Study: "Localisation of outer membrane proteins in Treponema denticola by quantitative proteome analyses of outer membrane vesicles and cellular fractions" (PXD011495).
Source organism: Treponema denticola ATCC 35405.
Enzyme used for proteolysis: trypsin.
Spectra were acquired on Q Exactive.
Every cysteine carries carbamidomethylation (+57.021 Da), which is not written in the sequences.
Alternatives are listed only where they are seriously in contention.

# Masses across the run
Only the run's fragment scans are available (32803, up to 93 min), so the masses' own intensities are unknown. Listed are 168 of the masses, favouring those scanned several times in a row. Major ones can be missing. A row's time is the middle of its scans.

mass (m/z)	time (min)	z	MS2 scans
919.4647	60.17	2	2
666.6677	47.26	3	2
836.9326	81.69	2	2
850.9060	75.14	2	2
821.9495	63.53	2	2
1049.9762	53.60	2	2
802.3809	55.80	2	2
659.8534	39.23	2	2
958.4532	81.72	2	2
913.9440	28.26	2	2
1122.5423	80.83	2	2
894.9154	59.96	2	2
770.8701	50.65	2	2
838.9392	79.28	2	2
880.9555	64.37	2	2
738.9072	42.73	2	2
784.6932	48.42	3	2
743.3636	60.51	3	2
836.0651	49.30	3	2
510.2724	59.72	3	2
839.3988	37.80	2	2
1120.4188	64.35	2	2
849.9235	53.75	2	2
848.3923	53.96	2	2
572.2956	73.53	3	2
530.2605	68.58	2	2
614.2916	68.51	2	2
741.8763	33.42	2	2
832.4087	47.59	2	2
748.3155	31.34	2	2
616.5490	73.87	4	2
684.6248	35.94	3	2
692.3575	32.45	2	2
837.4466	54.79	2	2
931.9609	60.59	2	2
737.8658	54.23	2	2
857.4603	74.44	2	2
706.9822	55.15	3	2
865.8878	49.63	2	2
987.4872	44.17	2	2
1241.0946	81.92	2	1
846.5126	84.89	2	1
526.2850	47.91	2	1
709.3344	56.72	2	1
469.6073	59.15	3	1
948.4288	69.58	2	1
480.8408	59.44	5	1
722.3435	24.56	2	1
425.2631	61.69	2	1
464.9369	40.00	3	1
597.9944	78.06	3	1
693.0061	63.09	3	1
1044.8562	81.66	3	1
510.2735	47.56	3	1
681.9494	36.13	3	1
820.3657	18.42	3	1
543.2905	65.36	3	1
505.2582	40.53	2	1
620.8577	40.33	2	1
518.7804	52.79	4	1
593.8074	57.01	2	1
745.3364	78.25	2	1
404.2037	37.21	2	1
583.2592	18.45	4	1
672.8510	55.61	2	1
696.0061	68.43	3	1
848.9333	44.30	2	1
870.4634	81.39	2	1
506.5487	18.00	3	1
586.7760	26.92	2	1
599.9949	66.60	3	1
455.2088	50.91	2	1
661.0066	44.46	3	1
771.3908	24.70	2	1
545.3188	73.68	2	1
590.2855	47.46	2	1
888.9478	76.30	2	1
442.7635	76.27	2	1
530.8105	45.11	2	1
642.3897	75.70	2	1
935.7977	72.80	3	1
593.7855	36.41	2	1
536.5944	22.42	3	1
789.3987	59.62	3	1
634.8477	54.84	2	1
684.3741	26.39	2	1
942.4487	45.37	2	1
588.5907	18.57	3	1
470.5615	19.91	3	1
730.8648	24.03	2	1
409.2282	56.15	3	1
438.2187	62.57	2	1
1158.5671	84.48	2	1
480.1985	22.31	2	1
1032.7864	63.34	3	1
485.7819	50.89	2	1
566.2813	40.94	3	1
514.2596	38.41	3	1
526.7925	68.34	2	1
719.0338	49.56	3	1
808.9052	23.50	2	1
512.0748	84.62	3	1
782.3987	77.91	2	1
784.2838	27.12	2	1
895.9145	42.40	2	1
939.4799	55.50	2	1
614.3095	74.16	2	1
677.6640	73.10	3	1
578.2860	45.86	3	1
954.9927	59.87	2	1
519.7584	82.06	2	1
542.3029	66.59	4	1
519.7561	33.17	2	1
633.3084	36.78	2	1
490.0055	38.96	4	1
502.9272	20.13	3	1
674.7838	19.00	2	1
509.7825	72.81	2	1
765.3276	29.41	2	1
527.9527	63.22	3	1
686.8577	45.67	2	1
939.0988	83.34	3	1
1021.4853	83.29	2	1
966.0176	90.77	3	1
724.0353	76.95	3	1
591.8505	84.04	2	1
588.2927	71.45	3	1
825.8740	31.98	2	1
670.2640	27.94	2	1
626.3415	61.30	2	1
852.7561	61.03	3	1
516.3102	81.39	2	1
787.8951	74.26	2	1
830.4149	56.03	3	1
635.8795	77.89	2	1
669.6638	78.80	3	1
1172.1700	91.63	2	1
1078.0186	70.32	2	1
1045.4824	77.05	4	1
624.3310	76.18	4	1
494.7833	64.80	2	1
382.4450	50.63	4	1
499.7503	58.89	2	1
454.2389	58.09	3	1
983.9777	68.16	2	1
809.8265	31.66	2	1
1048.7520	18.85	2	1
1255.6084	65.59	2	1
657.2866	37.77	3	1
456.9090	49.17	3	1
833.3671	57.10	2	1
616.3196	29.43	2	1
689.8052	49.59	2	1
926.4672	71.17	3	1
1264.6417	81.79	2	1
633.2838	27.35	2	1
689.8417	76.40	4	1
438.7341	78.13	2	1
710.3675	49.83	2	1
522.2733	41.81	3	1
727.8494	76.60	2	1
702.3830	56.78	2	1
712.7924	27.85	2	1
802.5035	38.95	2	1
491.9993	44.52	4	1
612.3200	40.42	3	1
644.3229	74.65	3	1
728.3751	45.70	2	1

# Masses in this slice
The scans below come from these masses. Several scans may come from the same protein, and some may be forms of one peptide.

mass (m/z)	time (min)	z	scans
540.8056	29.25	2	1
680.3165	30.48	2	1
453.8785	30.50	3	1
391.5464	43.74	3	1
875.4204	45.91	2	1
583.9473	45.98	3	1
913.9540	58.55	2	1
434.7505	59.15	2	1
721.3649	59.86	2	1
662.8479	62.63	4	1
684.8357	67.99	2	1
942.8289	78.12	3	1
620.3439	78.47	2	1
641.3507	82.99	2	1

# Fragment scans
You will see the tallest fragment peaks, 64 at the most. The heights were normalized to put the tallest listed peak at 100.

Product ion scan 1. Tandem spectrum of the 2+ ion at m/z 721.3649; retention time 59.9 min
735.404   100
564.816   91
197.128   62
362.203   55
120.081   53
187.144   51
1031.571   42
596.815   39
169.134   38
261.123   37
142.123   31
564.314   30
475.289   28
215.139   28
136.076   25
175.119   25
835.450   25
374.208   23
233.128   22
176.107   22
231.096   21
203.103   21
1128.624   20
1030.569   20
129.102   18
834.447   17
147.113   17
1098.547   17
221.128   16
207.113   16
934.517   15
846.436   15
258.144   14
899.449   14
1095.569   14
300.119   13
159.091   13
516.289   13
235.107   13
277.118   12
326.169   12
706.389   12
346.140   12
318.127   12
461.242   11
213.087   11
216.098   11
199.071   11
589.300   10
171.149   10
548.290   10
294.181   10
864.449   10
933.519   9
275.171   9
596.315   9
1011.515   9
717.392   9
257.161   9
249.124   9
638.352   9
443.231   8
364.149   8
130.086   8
Best match: ITESFEPYLSQK
Match probability: 0.99
Lower-ranked matches: none found
Source protein: Aminotransferase, DegT/DnrJ/EryC1/StrS family (TDE_1426, Q73MT1)
Assignments: 120.081 -> imm(F), 129.102 -> y1-H2O, 130.086 -> y1-NH3, 136.076 -> imm(Y), 147.113 -> y1, 187.144 -> a2, 197.128 -> b2-H2O, 215.139 -> b2, 257.161 -> y2-H2O, 258.144 -> y2-NH3, 275.171 -> y2, 300.119 -> internal TES-H2O, 318.127 -> internal TES, 326.169 -> b3-H2O, 346.140 -> internal ESF-H2O, 362.203 -> y3, 364.149 -> internal ESF, 374.208 -> internal PYL, 461.242 -> internal PYLS, 475.289 -> y4, 589.300 -> internal PYLSQ, 638.352 -> y5, 717.392 -> y6-H2O, 735.404 -> y6, 846.436 -> y7-H2O, 864.449 -> y7, 1011.515 -> y8, 1098.547 -> y9

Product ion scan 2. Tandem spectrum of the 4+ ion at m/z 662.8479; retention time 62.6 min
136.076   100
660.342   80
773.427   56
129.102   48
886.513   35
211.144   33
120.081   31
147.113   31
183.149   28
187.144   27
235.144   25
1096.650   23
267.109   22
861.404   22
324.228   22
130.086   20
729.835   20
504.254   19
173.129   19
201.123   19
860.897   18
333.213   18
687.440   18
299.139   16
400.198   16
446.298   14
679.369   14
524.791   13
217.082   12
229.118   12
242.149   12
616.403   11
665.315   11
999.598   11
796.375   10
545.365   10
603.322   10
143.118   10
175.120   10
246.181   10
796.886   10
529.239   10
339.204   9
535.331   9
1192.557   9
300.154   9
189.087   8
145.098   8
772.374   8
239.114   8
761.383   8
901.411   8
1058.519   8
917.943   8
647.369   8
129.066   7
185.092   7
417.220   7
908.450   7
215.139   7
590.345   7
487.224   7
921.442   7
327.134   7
Best match: YVHEYKGENSRLDEIQAAVLSVK
Match probability: 0.99
Lower-ranked matches: none found
Source protein: Aminotransferase, DegT/DnrJ/EryC1/StrS family (TDE_1426, Q73MT1)
Assignments: 129.102 -> y1-H2O, 130.086 -> y1-NH3, 136.076 -> imm(Y), 147.113 -> y1, 215.139 -> y4-NH3++, 235.144 -> a2, 242.149 -> internal AAV, 246.181 -> y2, 333.213 -> y3, 400.198 -> b3, 446.298 -> y4, 487.224 -> internal ENSR, 529.239 -> b4, 545.365 -> y5, 616.403 -> y6, 687.440 -> y7, 796.375 -> b13++, 860.897 -> b14++, 861.404 -> b14++ iso1

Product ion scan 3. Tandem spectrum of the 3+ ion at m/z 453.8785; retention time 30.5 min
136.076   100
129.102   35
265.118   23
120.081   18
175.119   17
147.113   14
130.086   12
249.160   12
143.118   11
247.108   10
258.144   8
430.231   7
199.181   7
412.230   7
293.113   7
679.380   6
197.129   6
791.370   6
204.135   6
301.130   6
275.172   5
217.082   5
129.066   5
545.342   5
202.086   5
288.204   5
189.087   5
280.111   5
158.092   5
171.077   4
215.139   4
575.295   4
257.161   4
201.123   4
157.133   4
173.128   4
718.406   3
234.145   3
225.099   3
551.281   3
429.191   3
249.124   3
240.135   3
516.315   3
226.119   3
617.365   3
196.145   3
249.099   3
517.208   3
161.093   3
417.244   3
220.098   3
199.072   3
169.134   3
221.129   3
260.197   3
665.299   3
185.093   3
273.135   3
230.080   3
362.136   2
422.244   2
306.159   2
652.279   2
Best match: LYEYSEYHQK
Match probability: 0.99
Lower-ranked matches: none found
Source protein: TPR domain protein (TDE_1342, Q73N14)
Assignments: 129.102 -> y1-H2O, 130.086 -> y1-NH3, 136.076 -> imm(Y), 147.113 -> y1, 249.160 -> a2, 257.161 -> y2-H2O, 258.144 -> y2-NH3, 275.172 -> y2, 412.230 -> y3, 429.191 -> internal YHQ, 517.208 -> internal SEYH, 575.295 -> y4, 791.370 -> y6

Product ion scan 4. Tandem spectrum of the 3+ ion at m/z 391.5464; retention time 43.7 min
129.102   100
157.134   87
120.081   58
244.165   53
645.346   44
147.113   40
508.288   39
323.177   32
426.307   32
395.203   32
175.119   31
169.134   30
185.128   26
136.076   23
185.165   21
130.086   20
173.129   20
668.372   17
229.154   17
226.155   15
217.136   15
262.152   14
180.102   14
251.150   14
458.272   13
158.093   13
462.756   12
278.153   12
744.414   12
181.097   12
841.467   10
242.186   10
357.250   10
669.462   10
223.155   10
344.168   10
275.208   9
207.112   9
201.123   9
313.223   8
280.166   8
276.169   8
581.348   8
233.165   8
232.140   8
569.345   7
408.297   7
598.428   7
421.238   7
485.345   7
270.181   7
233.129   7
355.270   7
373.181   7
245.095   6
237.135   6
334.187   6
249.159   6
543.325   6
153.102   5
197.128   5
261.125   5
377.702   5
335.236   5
Best match: AIM[Oxidation]PVHLYGR
Match probability: 0.99
Lower-ranked matches: none found
Source protein: Aminotransferase, DegT/DnrJ/EryC1/StrS family (TDE_1426, Q73MT1)
Assignments: 136.076 -> imm(Y), 157.134 -> a2, 158.093 -> y1-NH3, 175.119 -> y1, 185.128 -> b2, 232.140 -> y2, 323.177 -> y5++, 334.187 -> internal PVH, 395.203 -> y3, 421.238 -> y7++, 508.288 -> y4, 645.346 -> y5, 744.414 -> y6, 841.467 -> y7

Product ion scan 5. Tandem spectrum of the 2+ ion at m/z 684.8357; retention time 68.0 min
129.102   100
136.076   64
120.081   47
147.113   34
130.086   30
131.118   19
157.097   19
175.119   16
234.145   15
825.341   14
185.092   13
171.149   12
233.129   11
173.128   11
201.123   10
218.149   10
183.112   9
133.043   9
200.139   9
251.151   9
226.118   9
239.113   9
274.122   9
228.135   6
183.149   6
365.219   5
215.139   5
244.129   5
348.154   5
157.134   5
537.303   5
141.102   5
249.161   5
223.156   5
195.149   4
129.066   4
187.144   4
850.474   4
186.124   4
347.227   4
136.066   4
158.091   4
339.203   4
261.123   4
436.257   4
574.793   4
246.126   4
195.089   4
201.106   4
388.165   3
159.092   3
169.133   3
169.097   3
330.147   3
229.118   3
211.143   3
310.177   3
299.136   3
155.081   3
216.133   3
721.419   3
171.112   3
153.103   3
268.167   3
Best match: LCNMEAITAFAK
Match probability: 0.99
Lower-ranked matches: none found
Source protein: Aminotransferase, DegT/DnrJ/EryC1/StrS family (TDE_1426, Q73MT1)
Assignments: 120.081 -> imm(F), 129.102 -> y1-H2O, 130.086 -> y1-NH3, 133.043 -> imm(C(cam)), 147.113 -> y1, 200.139 -> y2-H2O, 201.123 -> y2-NH3, 218.149 -> y2, 246.126 -> a2, 274.122 -> b2, 365.219 -> y3, 388.165 -> b3, 436.257 -> y4, 537.303 -> y5, 721.419 -> y7, 850.474 -> y8

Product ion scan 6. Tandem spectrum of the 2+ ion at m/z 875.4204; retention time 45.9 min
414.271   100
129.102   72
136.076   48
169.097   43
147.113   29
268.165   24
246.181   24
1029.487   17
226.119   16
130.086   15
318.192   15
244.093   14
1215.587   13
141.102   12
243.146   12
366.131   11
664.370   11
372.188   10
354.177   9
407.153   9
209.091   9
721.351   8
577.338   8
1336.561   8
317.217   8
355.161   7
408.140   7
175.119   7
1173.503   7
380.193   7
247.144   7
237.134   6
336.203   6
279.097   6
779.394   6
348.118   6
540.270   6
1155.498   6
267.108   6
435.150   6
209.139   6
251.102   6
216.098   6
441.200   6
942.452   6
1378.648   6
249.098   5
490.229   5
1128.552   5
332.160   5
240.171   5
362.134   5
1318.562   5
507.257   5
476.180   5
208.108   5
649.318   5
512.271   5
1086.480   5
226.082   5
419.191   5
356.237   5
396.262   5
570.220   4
Best match: KNEYSVSYDSYPAVK
Match probability: 0.99
Lower-ranked matches: none found
Source protein: TPR domain protein (TDE_1342, Q73N14)
Assignments: 129.102 -> y1-H2O, 130.086 -> y1-NH3, 136.076 -> imm(Y), 141.102 -> internal PA-CO, 147.113 -> y1, 169.097 -> internal PA, 216.098 -> internal NE-CO, 226.082 -> internal NE-H2O, 226.119 -> b2-NH3, 243.146 -> b2, 244.093 -> internal NE, 246.181 -> y2, 251.102 -> internal YS, 268.165 -> internal PAV, 279.097 -> internal YD, 317.217 -> y3, 332.160 -> internal YPA, 348.118 -> internal SYD-H2O, 354.177 -> b3-H2O, 355.161 -> b3-NH3, 366.131 -> internal SYD, 372.188 -> b3, 396.262 -> y4-H2O, 407.153 -> internal NEY, 414.271 -> y4, 419.191 -> internal SYPA, 577.338 -> y5, 664.370 -> y6, 721.351 -> b6, 779.394 -> y7, 942.452 -> y8, 1029.487 -> y9, 1086.480 -> b9, 1128.552 -> y10, 1155.498 -> b10-H2O, 1173.503 -> b10, 1215.587 -> y11, 1318.562 -> b11-H2O, 1336.561 -> b11, 1378.648 -> y12

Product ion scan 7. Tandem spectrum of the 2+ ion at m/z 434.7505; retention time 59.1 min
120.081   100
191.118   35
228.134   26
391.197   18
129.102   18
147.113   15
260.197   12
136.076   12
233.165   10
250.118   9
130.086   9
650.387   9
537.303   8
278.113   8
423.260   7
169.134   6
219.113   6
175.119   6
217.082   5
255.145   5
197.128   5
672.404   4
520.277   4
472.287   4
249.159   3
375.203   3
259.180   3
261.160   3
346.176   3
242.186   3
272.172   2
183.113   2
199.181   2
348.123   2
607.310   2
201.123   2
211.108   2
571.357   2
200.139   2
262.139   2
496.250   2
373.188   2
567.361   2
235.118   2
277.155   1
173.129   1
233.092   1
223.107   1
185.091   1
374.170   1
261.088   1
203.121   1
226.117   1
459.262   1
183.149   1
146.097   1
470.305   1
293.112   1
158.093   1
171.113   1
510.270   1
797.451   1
Best match: AFINYLK
Match probability: 0.99
Lower-ranked matches: none found
Source protein: Aminotransferase, DegT/DnrJ/EryC1/StrS family (TDE_1426, Q73MT1)
Assignments: 120.081 -> imm(F), 129.102 -> y1-H2O, 130.086 -> y1-NH3, 136.076 -> imm(Y), 147.113 -> y1, 191.118 -> a2, 200.139 -> internal IN-CO, 219.113 -> b2, 228.134 -> internal IN, 233.165 -> internal FI-CO, 242.186 -> y2-H2O, 249.159 -> internal YL-CO, 250.118 -> internal NY-CO, 260.197 -> y2, 261.160 -> internal FI, 277.155 -> internal YL, 278.113 -> internal NY, 375.203 -> internal FIN, 391.197 -> internal INY, 423.260 -> y3, 520.277 -> y4-NH3, 537.303 -> y4, 650.387 -> y5, 797.451 -> y6

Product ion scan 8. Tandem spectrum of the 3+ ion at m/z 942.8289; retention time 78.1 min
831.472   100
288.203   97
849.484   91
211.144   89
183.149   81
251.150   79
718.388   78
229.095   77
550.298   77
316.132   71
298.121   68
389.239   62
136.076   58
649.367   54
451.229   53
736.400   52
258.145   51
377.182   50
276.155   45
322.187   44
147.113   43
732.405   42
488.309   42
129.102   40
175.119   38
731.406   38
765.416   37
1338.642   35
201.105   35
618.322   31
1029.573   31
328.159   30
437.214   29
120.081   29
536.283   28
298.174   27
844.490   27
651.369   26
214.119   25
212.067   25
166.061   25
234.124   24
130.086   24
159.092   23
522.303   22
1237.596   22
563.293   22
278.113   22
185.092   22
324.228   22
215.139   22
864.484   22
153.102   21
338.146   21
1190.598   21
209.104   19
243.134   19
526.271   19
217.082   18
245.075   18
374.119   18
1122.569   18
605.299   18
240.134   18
Best match: IHAEVVSLPMSPLLTDEEVNYVIEK with an M+1 precursor
Match probability: 0.99
Lower-ranked matches: none found
Source protein: Aminotransferase, DegT/DnrJ/EryC1/StrS family (TDE_1426, Q73MT1)
Assignments: 129.102 -> y1-H2O, 130.086 -> y1-NH3, 136.076 -> imm(Y), 147.113 -> y1, 183.149 -> internal LP-CO, 185.092 -> internal SP, 209.104 -> internal HA, 211.144 -> internal LP, 214.119 -> internal VN, 215.139 -> internal LT, 217.082 -> internal TD, 243.134 -> internal IE, 245.075 -> internal DE, 251.150 -> b2, 258.145 -> y2-H2O, 276.155 -> y2, 278.113 -> internal NY, 298.121 -> internal PMS-H2O, 298.174 -> internal SLP, 316.132 -> internal PMS, 322.187 -> b3, 324.228 -> internal PLL, 338.146 -> internal HAE, 374.119 -> internal DEE, 377.182 -> internal VNY, 389.239 -> y3, 437.214 -> internal HAEV, 451.229 -> b4, 488.309 -> y4, 522.303 -> a5, 526.271 -> internal PMSPL, 550.298 -> b5, 649.367 -> b6, 651.369 -> y5, 718.388 -> b7-H2O, 736.400 -> b7, 765.416 -> y6, 831.472 -> b8-H2O, 849.484 -> b8, 864.484 -> y7, 1122.569 -> y9, 1237.596 -> y10, 1338.642 -> y11

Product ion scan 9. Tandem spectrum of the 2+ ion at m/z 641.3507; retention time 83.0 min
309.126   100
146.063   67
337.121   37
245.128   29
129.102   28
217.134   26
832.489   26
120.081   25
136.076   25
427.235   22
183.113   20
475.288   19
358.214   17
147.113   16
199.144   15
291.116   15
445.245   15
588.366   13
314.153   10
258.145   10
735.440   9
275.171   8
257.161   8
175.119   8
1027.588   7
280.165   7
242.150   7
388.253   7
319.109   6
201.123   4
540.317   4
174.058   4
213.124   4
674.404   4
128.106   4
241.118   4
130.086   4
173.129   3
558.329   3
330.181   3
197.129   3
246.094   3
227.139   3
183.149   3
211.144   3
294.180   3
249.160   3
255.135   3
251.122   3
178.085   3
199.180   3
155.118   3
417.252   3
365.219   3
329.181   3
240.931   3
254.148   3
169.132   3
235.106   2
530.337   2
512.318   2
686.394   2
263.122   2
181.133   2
Best match: [Acetyl]-MYIPFLSLQK
Match probability: 0.99
Lower-ranked matches: none found
Source protein: Aminotransferase, DegT/DnrJ/EryC1/StrS family (TDE_1426, Q73MT1)
Assignments: 120.081 -> imm(F), 129.102 -> y1-H2O, 130.086 -> y1-NH3, 136.076 -> imm(Y), 146.063 -> a1, 147.113 -> y1, 173.129 -> internal LS-CO, 174.058 -> b1, 183.113 -> internal LS-H2O, 183.149 -> internal IP-CO, 201.123 -> internal LS, 211.144 -> internal IP, 217.134 -> internal PF-CO, 242.150 -> internal LQ, 245.128 -> internal PF, 257.161 -> y2-H2O, 258.145 -> y2-NH3, 275.171 -> y2, 309.126 -> a2, 319.109 -> b2-H2O, 329.181 -> internal SLQ, 337.121 -> b2, 358.214 -> internal IPF, 388.253 -> y3, 445.245 -> internal PFLS, 475.288 -> y4, 558.329 -> internal PFLSL, 588.366 -> y5, 735.440 -> y6, 832.489 -> y7

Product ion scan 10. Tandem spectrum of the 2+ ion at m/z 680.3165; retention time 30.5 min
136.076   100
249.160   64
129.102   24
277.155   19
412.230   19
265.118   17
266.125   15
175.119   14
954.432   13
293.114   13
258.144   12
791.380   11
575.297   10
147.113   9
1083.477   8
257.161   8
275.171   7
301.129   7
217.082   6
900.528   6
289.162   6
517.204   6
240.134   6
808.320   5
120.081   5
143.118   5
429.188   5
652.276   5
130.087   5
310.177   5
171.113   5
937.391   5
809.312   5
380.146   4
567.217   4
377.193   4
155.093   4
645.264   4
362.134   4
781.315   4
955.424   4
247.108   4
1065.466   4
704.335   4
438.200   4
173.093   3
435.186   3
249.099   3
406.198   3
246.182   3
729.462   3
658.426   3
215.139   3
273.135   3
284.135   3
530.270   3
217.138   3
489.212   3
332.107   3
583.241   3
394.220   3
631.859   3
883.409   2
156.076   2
The same neutral mass as scan 3, at another charge and at about the same time. Shared peaks include that scan's y1, y2, y3 and y4.
Best match: LYEYSEYHQK
Match probability: 0.99
Lower-ranked matches: none found
Source protein: TPR domain protein (TDE_1342, Q73N14)
Assignments: 129.102 -> y1-H2O, 130.087 -> y1-NH3, 136.076 -> imm(Y), 147.113 -> y1, 217.082 -> internal SE, 249.160 -> a2, 257.161 -> y2-H2O, 258.144 -> y2-NH3, 265.118 -> internal YE-CO, 266.125 -> internal HQ, 273.135 -> internal YH-CO, 275.171 -> y2, 277.155 -> b2, 293.114 -> internal YE, 301.129 -> internal YH, 362.134 -> internal EYS-H2O, 380.146 -> internal EYS, 394.220 -> y3-H2O, 406.198 -> b3, 412.230 -> y3, 429.188 -> internal YHQ, 517.204 -> internal SEYH, 575.297 -> y4, 704.335 -> y5, 954.432 -> y7, 1065.466 -> y8-H2O, 1083.477 -> y8

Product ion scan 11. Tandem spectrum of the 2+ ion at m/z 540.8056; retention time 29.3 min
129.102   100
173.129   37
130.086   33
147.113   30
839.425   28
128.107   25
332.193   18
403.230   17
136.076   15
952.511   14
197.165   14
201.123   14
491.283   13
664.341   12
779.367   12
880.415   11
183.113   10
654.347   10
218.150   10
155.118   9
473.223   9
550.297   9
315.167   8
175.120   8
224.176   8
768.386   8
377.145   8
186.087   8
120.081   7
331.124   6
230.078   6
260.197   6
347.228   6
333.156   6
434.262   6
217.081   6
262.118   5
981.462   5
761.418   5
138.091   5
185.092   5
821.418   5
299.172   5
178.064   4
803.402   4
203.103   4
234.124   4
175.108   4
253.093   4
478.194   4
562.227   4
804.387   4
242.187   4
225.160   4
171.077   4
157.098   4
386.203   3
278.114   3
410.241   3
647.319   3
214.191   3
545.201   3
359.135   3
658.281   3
Best match: KLANYGSSIK
Match probability: 0.99
Lower-ranked matches: none found
Source protein: Aminotransferase, DegT/DnrJ/EryC1/StrS family (TDE_1426, Q73MT1)
Assignments: 129.102 -> y1-H2O, 130.086 -> y1-NH3, 136.076 -> imm(Y), 147.113 -> y1, 214.191 -> a2, 224.176 -> b2-H2O, 225.160 -> b2-NH3, 242.187 -> b2, 260.197 -> y2, 299.172 -> internal LAN, 347.228 -> y3, 410.241 -> b4-NH3, 434.262 -> y4, 491.283 -> y5, 654.347 -> y6, 768.386 -> y7, 803.402 -> b8-H2O, 804.387 -> b8-NH3, 821.418 -> b8, 839.425 -> y8, 952.511 -> y9
Likely also present: VTTDNFANAK (2+, m/z 540.77): 201.123 -> b2, 218.150 -> y2, 332.193 -> y3, 403.230 -> y4, 550.297 -> y5, 664.341 -> y6, 779.367 -> y7, 880.415 -> y8, 981.462 -> y9

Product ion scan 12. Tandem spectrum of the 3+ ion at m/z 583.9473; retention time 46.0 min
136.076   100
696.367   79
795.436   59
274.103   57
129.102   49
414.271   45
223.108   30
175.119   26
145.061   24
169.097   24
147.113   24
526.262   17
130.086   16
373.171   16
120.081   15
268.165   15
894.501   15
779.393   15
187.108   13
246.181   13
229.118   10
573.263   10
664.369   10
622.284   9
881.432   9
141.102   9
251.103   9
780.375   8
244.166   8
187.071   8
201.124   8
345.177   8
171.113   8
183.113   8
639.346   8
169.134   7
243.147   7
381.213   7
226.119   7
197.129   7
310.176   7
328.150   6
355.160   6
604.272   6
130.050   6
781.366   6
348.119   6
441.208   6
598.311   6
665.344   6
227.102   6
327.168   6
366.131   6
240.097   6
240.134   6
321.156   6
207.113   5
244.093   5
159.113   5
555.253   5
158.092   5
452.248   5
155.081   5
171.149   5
Same neutral mass as scan 6, in a different charge state and at about the same time. Shared peaks include scan 6's b2, y1, y2, y4, y6 and y7.
Best match: KNEYSVSYDSYPAVK
Match probability: 0.99
Lower-ranked matches: none found
Source protein: TPR domain protein (TDE_1342, Q73N14)
Assignments: 129.102 -> y1-H2O, 130.086 -> y1-NH3, 136.076 -> imm(Y), 147.113 -> y1, 159.113 -> y3++, 226.119 -> b2-NH3, 243.147 -> b2, 246.181 -> y2, 268.165 -> internal PAV, 348.119 -> internal SYD-H2O, 355.160 -> b3-NH3, 366.131 -> internal SYD, 414.271 -> y4, 604.272 -> b5-H2O, 622.284 -> b5, 664.369 -> y6, 779.393 -> y7

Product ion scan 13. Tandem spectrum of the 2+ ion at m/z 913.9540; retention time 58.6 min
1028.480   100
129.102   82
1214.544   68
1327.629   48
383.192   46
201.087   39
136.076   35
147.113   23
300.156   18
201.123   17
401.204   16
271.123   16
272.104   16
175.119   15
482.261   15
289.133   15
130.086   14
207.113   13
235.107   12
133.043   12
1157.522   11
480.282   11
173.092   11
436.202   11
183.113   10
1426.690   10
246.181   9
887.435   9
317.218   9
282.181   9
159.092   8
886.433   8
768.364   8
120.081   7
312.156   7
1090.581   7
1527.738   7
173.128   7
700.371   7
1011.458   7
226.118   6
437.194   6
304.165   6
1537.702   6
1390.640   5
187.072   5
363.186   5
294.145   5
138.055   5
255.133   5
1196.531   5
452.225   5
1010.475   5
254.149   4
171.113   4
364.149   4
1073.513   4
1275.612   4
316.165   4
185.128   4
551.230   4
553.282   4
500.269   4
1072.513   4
Best match: AEVTVLGEPYSQTNYR
Match probability: 0.99
Lower-ranked matches: none found
Source protein: TPR domain protein (TDE_1342, Q73N14)
Assignments: 136.076 -> imm(Y), 171.113 -> internal LG, 173.092 -> a2, 173.128 -> internal VT-CO, 175.119 -> y1, 183.113 -> internal VT-H2O, 187.072 -> internal GE, 201.087 -> b2, 201.123 -> internal VT, 300.156 -> b3, 383.192 -> b4-H2O, 401.204 -> b4, 452.225 -> y3, 482.261 -> b5-H2O, 500.269 -> b5, 768.364 -> y6, 1010.475 -> y8-H2O, 1011.458 -> y8-NH3, 1028.480 -> y8, 1157.522 -> y9, 1196.531 -> y10-H2O, 1214.544 -> y10, 1327.629 -> y11, 1426.690 -> y12, 1527.738 -> y13
Likely also present: CKFDTTWGEGYYAVK (2+, m/z 912.92): 147.113 -> y1, 246.181 -> y2, 289.133 -> b2, 317.218 -> y3, 436.202 -> b3, 480.282 -> y4, 551.230 -> b4, 700.371 -> y6, 886.433 -> y8, 1072.513 -> y9

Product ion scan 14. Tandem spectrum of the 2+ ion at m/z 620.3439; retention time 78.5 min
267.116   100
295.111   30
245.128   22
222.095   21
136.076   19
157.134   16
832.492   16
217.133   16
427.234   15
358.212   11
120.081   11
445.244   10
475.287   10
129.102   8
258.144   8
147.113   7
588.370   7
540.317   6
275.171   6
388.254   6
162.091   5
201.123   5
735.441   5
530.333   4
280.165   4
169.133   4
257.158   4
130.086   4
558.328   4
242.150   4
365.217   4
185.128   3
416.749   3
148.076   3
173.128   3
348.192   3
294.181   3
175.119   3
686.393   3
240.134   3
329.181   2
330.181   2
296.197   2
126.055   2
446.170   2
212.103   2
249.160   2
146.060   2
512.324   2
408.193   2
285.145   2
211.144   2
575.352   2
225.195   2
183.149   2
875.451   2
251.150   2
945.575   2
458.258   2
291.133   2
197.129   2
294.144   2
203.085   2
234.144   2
Relative to scan 9, this peptide measures about 42.01 Da lighter. The peaks in common include scan 9's y1, y2, y3, y4, y5, y6 and y7. Moved by the same mass: that scan's b2 to 295.111.
Best match: MYIPFLSLQK
Match probability: 0.99
Lower-ranked matches: none found
Source protein: Aminotransferase, DegT/DnrJ/EryC1/StrS family (TDE_1426, Q73MT1)
Assignments: 120.081 -> imm(F), 129.102 -> y1-H2O, 130.086 -> y1-NH3, 136.076 -> imm(Y), 147.113 -> y1, 173.128 -> internal LS-CO, 183.149 -> internal IP-CO, 201.123 -> internal LS, 211.144 -> internal IP, 217.133 -> internal PF-CO, 242.150 -> internal LQ, 245.128 -> internal PF, 257.158 -> y2-H2O, 258.144 -> y2-NH3, 267.116 -> a2, 275.171 -> y2, 295.111 -> b2, 329.181 -> internal SLQ, 330.181 -> internal FLS-H2O, 348.192 -> internal FLS, 358.212 -> internal IPF, 388.254 -> y3, 408.193 -> b3, 416.749 -> y7++, 445.244 -> internal PFLS, 458.258 -> y4-NH3, 475.287 -> y4, 558.328 -> internal PFLSL, 588.370 -> y5, 735.441 -> y6, 832.492 -> y7, 945.575 -> y8

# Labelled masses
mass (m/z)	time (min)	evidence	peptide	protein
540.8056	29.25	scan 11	KLANYGSSIK	Aminotransferase, DegT/DnrJ/EryC1/StrS family (Q73MT1)
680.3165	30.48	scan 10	LYEYSEYHQK	TPR domain protein (Q73N14)
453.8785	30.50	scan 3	LYEYSEYHQK	TPR domain protein (Q73N14)
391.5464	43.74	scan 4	AIM[Oxidation]PVHLYGR	Aminotransferase, DegT/DnrJ/EryC1/StrS family (Q73MT1)
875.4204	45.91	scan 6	KNEYSVSYDSYPAVK	TPR domain protein (Q73N14)
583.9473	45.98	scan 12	KNEYSVSYDSYPAVK	TPR domain protein (Q73N14)
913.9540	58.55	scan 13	AEVTVLGEPYSQTNYR	TPR domain protein (Q73N14)
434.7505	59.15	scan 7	AFINYLK	Aminotransferase, DegT/DnrJ/EryC1/StrS family (Q73MT1)
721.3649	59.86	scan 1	ITESFEPYLSQK	Aminotransferase, DegT/DnrJ/EryC1/StrS family (Q73MT1)
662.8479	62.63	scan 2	YVHEYKGENSRLDEIQAAVLSVK	Aminotransferase, DegT/DnrJ/EryC1/StrS family (Q73MT1)
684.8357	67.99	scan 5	LCNMEAITAFAK	Aminotransferase, DegT/DnrJ/EryC1/StrS family (Q73MT1)
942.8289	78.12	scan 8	IHAEVVSLPMSPLLTDEEVNYVIEK with an M+1 precursor	Aminotransferase, DegT/DnrJ/EryC1/StrS family (Q73MT1)
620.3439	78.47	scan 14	MYIPFLSLQK	Aminotransferase, DegT/DnrJ/EryC1/StrS family (Q73MT1)
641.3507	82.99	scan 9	[Acetyl]-MYIPFLSLQK	Aminotransferase, DegT/DnrJ/EryC1/StrS family (Q73MT1)

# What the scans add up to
- Scans 1, 2, 4, 5, 7, 8, 9, 11 and 14: 8 peptides of Aminotransferase, DegT/DnrJ/EryC1/StrS family (TDE_1426, Q73MT1). These scans cover residues 1-22, 131-152, 214-246, 298-304 and 338-362 of its 368 residues.
- Scans 3, 6, 10, 12 and 13: 3 peptides of TPR domain protein (TDE_1342, Q73N14). These scans cover residues 386-400, 488-503 and 544-553 of its 679 residues.